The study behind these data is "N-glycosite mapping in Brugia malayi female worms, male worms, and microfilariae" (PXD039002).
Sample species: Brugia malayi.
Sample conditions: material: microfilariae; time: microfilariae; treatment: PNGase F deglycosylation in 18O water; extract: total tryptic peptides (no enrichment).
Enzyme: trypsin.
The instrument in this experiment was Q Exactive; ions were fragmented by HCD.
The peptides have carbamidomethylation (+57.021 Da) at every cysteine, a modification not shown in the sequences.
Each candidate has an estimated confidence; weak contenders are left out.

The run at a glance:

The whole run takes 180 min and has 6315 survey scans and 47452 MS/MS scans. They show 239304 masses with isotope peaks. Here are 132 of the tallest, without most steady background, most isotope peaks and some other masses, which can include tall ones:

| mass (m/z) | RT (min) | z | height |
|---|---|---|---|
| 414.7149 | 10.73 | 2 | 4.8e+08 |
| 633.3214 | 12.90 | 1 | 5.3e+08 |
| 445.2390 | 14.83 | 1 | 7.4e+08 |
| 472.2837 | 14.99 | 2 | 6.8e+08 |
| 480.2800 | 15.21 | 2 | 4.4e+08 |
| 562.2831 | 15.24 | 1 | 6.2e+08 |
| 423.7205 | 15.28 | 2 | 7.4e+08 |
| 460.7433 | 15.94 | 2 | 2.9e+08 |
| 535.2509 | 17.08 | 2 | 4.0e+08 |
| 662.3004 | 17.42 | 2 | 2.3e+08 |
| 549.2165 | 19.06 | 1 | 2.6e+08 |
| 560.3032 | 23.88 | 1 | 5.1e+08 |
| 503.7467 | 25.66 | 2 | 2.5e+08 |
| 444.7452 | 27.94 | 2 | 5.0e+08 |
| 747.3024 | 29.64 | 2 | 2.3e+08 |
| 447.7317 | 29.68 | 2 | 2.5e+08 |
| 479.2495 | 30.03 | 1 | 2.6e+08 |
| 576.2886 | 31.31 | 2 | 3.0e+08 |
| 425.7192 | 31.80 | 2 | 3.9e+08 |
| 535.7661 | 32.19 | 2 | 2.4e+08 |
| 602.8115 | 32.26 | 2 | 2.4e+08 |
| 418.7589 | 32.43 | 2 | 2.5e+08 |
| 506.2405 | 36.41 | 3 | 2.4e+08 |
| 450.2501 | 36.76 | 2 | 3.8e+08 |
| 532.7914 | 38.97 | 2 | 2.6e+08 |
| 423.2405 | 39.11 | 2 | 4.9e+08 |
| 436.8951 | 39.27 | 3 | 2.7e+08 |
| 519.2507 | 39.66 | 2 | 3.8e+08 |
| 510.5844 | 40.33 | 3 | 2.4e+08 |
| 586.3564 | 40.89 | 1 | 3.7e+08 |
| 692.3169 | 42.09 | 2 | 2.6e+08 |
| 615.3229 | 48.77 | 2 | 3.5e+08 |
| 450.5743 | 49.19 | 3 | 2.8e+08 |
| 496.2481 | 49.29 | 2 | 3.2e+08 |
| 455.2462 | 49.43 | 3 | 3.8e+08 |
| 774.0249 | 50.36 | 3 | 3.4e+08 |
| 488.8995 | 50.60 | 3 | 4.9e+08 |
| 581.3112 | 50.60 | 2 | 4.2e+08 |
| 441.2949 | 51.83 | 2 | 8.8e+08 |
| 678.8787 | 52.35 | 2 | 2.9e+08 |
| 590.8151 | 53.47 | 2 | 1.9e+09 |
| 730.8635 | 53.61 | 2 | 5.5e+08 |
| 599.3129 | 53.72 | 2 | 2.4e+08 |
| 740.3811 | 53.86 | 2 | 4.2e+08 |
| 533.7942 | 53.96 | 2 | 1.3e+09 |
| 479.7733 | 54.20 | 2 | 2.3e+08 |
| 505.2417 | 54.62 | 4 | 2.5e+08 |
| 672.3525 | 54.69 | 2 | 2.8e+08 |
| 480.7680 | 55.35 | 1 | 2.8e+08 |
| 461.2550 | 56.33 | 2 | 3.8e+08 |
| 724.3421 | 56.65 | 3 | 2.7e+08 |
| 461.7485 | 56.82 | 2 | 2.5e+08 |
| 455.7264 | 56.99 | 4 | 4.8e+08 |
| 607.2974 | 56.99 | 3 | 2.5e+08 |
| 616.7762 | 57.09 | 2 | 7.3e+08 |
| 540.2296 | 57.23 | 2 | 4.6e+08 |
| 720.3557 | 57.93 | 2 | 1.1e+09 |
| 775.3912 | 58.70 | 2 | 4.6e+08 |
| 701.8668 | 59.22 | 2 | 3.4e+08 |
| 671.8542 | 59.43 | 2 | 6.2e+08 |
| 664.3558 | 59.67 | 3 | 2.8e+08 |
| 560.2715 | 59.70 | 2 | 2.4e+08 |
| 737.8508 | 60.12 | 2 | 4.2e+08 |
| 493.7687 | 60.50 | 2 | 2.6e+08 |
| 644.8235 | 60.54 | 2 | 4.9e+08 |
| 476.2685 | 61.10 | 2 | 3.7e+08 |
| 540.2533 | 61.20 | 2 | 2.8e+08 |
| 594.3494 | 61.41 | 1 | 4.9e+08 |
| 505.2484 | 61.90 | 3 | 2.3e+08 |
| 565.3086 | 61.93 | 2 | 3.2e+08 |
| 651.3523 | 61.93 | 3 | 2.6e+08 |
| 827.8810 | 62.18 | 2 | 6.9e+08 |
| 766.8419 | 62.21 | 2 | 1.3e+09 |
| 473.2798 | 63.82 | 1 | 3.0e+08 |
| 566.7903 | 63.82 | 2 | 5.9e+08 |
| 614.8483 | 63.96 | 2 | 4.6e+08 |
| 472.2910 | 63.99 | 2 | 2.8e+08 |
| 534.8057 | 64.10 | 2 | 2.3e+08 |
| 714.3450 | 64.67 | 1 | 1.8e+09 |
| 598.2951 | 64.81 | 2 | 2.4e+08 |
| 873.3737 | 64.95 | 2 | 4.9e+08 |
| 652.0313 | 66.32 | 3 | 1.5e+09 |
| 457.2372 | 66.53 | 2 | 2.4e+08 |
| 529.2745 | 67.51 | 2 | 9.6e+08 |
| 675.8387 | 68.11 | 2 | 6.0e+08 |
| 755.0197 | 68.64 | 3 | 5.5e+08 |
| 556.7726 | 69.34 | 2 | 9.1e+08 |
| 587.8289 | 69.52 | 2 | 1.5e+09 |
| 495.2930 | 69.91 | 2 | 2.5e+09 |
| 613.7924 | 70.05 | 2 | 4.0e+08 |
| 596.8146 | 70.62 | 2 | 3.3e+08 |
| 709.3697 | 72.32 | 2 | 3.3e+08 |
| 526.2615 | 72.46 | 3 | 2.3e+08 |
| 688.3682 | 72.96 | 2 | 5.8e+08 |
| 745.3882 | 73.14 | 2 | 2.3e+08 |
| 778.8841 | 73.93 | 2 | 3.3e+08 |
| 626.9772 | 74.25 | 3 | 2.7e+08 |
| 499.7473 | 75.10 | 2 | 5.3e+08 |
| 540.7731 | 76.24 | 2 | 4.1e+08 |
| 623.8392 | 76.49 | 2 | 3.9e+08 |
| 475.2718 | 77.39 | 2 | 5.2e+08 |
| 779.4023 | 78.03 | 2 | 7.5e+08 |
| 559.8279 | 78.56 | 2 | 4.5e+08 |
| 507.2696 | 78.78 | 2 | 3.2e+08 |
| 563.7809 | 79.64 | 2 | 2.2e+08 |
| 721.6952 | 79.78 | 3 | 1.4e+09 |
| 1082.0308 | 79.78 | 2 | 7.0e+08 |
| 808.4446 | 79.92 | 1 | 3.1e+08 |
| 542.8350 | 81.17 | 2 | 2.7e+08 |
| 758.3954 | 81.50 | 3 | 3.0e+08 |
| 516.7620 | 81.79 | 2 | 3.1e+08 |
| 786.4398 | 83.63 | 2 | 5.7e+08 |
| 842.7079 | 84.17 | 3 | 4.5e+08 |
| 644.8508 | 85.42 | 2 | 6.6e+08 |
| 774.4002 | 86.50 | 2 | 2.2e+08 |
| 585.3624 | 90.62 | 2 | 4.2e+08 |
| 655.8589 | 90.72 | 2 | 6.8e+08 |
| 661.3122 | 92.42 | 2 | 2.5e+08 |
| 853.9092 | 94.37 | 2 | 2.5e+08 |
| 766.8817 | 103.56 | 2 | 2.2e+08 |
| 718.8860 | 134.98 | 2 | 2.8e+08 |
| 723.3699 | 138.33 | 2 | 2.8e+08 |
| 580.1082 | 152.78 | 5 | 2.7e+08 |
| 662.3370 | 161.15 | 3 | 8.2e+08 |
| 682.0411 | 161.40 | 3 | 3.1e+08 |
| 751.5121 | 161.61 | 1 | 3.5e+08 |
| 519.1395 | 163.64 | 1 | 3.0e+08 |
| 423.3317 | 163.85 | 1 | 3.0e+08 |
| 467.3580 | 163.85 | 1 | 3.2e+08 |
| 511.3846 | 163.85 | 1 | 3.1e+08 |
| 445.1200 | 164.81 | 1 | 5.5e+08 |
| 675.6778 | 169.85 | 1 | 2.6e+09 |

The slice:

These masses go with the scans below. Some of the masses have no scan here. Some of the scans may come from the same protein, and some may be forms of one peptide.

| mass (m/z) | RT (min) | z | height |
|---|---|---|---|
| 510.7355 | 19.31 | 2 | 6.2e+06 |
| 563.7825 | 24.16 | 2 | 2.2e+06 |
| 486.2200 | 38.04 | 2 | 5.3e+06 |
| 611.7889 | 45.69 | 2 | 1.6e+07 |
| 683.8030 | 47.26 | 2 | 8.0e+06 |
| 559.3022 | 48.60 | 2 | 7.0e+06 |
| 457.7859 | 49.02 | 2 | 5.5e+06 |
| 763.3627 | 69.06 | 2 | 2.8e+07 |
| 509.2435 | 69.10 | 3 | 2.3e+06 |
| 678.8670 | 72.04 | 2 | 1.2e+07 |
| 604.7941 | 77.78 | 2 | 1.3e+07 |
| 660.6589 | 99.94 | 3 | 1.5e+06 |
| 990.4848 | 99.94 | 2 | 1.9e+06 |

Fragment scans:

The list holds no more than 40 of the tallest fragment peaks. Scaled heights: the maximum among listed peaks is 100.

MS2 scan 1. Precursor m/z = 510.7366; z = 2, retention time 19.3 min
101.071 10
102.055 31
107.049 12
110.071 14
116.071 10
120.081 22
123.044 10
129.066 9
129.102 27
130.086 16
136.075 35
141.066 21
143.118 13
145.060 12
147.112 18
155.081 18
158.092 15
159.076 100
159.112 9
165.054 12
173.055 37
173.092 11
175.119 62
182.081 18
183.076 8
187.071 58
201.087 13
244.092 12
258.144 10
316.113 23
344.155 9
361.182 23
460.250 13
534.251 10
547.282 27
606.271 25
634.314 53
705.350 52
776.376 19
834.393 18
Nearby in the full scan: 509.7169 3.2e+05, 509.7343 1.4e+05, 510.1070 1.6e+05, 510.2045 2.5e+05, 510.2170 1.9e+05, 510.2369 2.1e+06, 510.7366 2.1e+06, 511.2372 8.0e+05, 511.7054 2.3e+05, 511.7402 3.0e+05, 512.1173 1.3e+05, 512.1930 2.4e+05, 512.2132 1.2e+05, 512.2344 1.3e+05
Annotation:
ion	m/z
y(1)	175.119
y(3)	361.182
y(4)	460.250
y(5)	547.282
y(6)	634.314
y(7)	705.350
y(8)	834.393
b(2)	187.071
b(3)	316.113
y(1)-NH3	158.092
y(3)-NH3	344.155
a(2)	159.076
internal AE-CO	173.092
internal AE-H2O	183.076
internal AE	201.087
internal SVA	258.144
imm. E	102.055
Call: DAEASSVADR, 90%

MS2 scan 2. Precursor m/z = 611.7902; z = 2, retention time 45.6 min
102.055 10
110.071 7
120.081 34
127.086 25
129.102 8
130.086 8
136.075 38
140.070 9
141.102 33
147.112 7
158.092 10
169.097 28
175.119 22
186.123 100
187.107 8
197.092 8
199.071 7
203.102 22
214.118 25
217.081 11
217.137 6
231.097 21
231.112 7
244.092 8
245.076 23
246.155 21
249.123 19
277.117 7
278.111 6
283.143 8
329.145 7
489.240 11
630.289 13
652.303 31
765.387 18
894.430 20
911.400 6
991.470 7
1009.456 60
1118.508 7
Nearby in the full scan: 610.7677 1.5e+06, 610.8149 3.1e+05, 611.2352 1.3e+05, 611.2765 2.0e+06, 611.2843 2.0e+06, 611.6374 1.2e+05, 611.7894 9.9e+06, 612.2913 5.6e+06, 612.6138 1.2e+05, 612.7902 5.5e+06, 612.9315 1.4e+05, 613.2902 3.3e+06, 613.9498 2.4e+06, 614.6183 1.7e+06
Annotation:
ion	m/z
y(1)	175.119
y(2)	246.155
y(4)	489.240
y(5)	652.303
y(6)	765.387
y(7)	894.430
y(8)	1009.456
b(2)	214.118
b(3)	329.145
y(1)-NH3	158.092
b(2)-NH3	197.092
a(2)	186.123
internal DE-CO	217.081
internal NE	244.092
internal DE	245.076
internal YN	278.111
imm. E	102.055
imm. Y	136.075
Call: NVDELYNEAR, 99%

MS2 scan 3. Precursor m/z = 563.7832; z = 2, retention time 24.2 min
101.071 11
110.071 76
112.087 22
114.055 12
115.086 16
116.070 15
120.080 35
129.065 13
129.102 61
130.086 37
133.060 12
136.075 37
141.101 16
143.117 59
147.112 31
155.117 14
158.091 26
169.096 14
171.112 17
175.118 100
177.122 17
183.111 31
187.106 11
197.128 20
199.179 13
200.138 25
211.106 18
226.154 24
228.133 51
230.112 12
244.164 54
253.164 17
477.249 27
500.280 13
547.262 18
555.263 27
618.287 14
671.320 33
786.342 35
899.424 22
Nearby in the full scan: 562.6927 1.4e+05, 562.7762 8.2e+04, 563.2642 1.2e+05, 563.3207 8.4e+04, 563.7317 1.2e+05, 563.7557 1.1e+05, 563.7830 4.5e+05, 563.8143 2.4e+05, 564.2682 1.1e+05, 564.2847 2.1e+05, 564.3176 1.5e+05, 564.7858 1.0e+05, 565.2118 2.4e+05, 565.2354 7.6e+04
Annotation:
ion	m/z
y(1)	175.118
y(6)	671.320
y(7)	786.342
y(8)	899.424
b(2)	228.133
y(1)-NH3	158.091
b(2)-NH3	211.106
a(2)	200.138
parent-NH3^2	555.263
imm. H	110.071
imm. R-NH3	112.087
Call: LNIDSNASHR, 90%

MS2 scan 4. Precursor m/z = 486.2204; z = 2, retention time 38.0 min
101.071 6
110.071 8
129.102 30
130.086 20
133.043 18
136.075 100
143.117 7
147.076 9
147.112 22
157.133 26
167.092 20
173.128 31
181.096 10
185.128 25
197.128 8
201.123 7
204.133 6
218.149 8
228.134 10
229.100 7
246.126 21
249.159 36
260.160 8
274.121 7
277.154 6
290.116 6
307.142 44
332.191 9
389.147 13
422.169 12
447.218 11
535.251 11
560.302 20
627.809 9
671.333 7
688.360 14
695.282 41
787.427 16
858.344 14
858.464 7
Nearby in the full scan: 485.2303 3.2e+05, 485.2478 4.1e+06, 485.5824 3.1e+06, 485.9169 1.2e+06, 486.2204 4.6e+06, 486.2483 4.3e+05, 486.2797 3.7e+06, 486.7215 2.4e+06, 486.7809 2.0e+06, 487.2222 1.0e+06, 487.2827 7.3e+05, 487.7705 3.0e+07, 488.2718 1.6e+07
Annotation:
ion	m/z
y(1)	147.112
y(2)	307.142
y(3)	422.169
y(4)	535.251
y(5)	695.282
y(6)	858.344
b(2)	277.154
y(1)-H2O	129.102
y(1)-NH3	130.086
y(2)-NH3	290.116
a(2)	249.159
internal CL-CO	246.126
internal CL	274.121
internal CLD	389.147
imm. C(cam)	133.043
imm. Y	136.075
Call: LYCLDCK, 99%

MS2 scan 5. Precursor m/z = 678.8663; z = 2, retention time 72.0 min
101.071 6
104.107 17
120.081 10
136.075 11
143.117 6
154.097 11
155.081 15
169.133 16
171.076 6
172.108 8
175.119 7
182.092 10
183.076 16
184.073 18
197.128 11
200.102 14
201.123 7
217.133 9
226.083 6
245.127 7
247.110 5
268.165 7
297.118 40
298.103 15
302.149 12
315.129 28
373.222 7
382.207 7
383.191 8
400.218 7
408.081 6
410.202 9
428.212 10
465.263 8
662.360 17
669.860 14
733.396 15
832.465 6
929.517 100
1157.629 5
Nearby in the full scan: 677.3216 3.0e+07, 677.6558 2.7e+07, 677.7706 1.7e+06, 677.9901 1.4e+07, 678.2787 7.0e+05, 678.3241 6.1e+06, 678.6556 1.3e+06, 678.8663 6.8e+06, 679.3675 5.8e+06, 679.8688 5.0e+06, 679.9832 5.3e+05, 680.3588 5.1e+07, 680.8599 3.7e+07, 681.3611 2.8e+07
Annotation:
ion	m/z
y(1)	175.119
y(6)	662.360
y(7)	733.396
y(8)	832.465
y(9)	929.517
y(9)^2	465.263
y(11)	1157.629
b(2)	200.102
b(3)	315.129
b(4)	428.212
y(2)-NH3	245.127
b(2)-H2O	182.092
b(2)-NH3	183.076
b(3)-H2O	297.118
b(3)-NH3	298.103
b(4)-H2O	410.202
a(1)	101.071
a(2)	172.108
a(4)	400.218
parent-H2O^2	669.860
internal PV-CO	169.133
internal PV	197.128
internal PVA	268.165
internal PFG	302.149
imm. F	120.081
Call: QADIPVAPFGVSR, 99%

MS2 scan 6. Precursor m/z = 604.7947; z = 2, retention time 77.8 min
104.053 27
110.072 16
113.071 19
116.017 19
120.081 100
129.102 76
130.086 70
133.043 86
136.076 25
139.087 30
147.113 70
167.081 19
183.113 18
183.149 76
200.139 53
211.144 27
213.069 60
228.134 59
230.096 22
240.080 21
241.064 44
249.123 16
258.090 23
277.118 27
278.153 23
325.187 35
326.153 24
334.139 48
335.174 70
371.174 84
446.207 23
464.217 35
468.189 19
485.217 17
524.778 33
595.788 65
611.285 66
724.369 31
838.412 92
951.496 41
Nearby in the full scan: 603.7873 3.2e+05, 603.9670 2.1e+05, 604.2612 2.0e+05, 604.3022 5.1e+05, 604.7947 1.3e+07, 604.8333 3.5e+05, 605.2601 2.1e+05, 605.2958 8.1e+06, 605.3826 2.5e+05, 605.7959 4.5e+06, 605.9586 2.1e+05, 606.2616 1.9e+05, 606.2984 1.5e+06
Annotation:
ion	m/z
y(1)	147.113
y(2)	278.153
y(3)	335.174
y(4)	464.217
y(5)	611.285
y(6)	724.369
y(7)	838.412
y(8)	951.496
y(9)^2	524.778
b(2)	258.090
b(3)	371.174
b(4)	485.217
y(1)-H2O	129.102
y(1)-NH3	130.086
y(4)-H2O	446.207
b(2)-H2O	240.080
b(4)-NH3	468.189
a(1)	133.043
a(2)	230.096
parent-H2O^2	595.788
internal PI-CO	183.149
internal IN-CO	200.139
internal PI	211.144
internal IN	228.134
internal FE-CO	249.123
internal FE	277.118
internal PIN	325.187
internal FEG	334.139
imm. M	104.053
imm. F	120.081
Call: CPINIFEGMK, 99%

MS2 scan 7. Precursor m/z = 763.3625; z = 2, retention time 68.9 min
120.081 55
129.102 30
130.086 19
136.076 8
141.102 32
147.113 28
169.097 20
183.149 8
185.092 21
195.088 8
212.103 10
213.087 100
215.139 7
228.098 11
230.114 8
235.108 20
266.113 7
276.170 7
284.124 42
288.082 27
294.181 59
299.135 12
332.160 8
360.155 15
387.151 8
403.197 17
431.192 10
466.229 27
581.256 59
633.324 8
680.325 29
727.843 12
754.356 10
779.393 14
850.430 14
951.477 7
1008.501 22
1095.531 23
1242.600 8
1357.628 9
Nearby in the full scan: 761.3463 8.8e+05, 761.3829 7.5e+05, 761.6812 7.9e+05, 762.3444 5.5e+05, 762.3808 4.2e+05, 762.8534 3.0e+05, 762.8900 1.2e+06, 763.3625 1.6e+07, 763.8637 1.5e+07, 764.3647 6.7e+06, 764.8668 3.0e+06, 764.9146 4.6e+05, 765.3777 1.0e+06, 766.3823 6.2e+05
Annotation:
ion	m/z
y(1)	147.113
y(2)	294.181
y(4)	466.229
y(5)	581.256
y(6)	680.325
y(7)	779.393
y(8)	850.430
y(9)	951.477
y(10)	1008.501
y(11)	1095.531
y(12)	1242.600
y(13)	1357.628
y(14)^2	727.843
b(2)	169.097
b(3)	284.124
b(4)	431.192
y(1)-H2O	129.102
y(1)-NH3	130.086
y(2)-H2O	276.170
b(3)-H2O	266.113
a(2)	141.102
a(4)	403.197
parent-H2O^2	754.356
internal PD-CO	185.092
internal GTA-H2O	212.103
internal PD	213.087
internal GTA	230.114
internal FS	235.108
internal N[Deamidated]GD	288.082
internal PDF	360.155
internal VN[Deamidated]GD	387.151
imm. F	120.081
Call: APDFSGTAVVN[Deamidated]GDFK, 99%

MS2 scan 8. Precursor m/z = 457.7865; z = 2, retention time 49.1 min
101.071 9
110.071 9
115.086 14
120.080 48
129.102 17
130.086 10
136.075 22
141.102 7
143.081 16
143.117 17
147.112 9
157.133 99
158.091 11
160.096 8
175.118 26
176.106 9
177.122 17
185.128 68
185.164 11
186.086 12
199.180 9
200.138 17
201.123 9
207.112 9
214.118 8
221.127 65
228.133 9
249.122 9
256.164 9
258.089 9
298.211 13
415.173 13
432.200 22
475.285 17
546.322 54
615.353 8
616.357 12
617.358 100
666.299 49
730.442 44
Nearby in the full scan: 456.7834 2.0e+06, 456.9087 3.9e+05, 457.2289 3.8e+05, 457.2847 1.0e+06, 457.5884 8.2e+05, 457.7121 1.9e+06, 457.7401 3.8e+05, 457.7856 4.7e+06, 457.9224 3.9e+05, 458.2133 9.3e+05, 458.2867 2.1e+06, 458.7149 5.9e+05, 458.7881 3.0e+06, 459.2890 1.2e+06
Annotation: -
Call: no peptide assigned

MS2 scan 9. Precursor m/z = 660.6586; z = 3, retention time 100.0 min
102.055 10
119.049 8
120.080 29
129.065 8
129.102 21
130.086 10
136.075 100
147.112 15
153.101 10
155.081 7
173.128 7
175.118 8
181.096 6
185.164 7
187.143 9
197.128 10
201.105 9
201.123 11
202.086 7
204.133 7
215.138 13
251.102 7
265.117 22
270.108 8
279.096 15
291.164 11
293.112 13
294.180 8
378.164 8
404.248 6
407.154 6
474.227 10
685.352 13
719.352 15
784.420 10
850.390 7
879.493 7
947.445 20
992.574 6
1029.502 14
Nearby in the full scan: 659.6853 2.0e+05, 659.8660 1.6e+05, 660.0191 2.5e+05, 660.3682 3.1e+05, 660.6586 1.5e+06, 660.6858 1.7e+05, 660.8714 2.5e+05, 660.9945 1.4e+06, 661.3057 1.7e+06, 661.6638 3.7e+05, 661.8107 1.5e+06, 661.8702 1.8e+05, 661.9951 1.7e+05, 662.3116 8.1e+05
Annotation:
ion	m/z
y(1)	147.112
y(2)	204.133
y(3)	291.164
y(4)	404.248
y(7)	719.352
y(8)	850.390
y(9)	947.445
y(9)^2	474.227
b(2)	279.096
y(1)-H2O	129.102
y(1)-NH3	130.086
a(2)	251.102
internal IS-CO	173.128
internal TL-CO	187.143
internal TL-H2O	197.128
internal IS	201.123
internal TL	215.138
imm. E	102.055
imm. Y	136.075
Call: YDATLIEINPMAEDISGK, 90%
Likely also present: YENMVYDIFK, charge 2, m/z 661.31; its peaks: b(2) 293.112, y(2) 294.180, b(3) 407.154, y(5) 685.352, y(6) 784.420, y(8) 1029.502

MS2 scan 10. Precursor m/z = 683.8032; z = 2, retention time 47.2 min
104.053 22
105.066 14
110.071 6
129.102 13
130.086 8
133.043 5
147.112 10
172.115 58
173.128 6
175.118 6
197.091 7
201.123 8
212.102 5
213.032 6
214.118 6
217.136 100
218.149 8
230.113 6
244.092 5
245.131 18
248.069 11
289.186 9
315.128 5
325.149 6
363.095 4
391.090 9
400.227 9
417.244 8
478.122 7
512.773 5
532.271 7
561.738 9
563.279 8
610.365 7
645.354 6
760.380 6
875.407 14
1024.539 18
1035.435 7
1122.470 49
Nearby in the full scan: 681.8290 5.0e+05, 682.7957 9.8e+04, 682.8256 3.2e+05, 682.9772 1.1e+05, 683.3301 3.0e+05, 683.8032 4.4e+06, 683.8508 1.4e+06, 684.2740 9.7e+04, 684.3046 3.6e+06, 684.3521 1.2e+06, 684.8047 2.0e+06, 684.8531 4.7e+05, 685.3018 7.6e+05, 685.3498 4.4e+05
Annotation:
ion	m/z
y(1)	147.112
y(2)	218.149
y(3)	289.186
y(4)	417.244
y(5)	532.271
y(6)	645.354
y(7)	760.380
y(8)	875.407
y(9)	1035.435
y(10)	1122.470
y(10)^2	561.738
b(2)	245.131
y(1)-H2O	129.102
y(1)-NH3	130.086
y(2)-NH3	201.123
a(2)	217.136
internal DQ	244.092
internal SC	248.069
internal DQA	315.128
internal SCD	363.095
internal CDD	391.090
internal SCDD	478.122
imm. M	104.053
imm. C(cam)	133.043
Call: MISCDDLDQAAK, 99%

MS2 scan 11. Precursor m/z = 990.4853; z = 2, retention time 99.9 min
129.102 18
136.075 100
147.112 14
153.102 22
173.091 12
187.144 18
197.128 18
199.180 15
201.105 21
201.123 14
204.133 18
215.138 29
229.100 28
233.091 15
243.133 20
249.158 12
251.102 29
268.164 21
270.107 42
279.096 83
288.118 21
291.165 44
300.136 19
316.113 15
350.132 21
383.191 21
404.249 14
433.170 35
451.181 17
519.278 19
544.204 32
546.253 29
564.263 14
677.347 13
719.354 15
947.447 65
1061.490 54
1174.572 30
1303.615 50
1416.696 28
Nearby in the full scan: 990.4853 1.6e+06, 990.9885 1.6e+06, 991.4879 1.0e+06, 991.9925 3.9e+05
The same neutral mass as scan 9, at another charge and at about the same time. Recurring here: that scan's b(2), y(1), y(2), y(3), y(4), y(7) and y(9).
Annotation:
ion	m/z
y(1)	147.112
y(2)	204.133
y(3)	291.165
y(4)	404.249
y(5)	519.278
y(7)	719.354
y(9)	947.447
y(10)	1061.490
y(11)	1174.572
y(12)	1303.615
y(13)	1416.696
b(2)	279.096
b(3)	350.132
b(4)	451.181
b(5)	564.263
b(6)	677.347
y(1)-H2O	129.102
b(4)-H2O	433.170
b(5)-H2O	546.253
a(2)	251.102
internal AT	173.091
internal TL-CO	187.144
internal TL-H2O	197.128
internal PM-CO	201.105
internal IS	201.123
internal TL	215.138
internal PM	229.100
internal IE	243.133
internal DAT-H2O	270.107
internal DAT	288.118
internal PMA	300.136
internal AED	316.113
internal PMAED	544.204
imm. Y	136.075
Call: YDATLIEINPMAEDISGK, 99%

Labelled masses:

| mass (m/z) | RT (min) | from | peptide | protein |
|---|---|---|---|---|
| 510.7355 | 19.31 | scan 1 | DAEASSVADR | bma-suca-1 |
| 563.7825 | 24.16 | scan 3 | LNIDSNASHR | bma-suca-1 |
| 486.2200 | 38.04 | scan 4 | LYCLDCK | bma-suca-1 |
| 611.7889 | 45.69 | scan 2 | NVDELYNEAR | bma-suca-1 |
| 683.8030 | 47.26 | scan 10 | MISCDDLDQAAK | bma-suca-1 |
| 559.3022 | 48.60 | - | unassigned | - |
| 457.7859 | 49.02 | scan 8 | unassigned | - |
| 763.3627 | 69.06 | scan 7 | APDFSGTAVVN[Deamidated]GDFK | TSA1 |
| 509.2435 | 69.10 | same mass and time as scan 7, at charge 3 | APDFSGTAVVN[Deamidated]GDFK | TSA1 |
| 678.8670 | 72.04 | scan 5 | QADIPVAPFGVSR | bma-suca-1 |
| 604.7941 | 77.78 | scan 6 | CPINIFEGMK | bma-suca-1 |
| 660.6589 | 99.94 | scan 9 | YDATLIEINPMAEDISGK | bma-suca-1 |
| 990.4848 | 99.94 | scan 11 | YDATLIEINPMAEDISGK | bma-suca-1 |

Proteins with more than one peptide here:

- Scans 1, 2, 3, 4, 5, 6, 9, 10 and 11: 8 peptides of Succinate--CoA ligase [ADP-forming] subunit beta, mitochondrial (bma-suca-1, A0A0K0JDI4). These scans cover residues 36-58, 176-195, 220-254 and 398-409 of its 434 residues.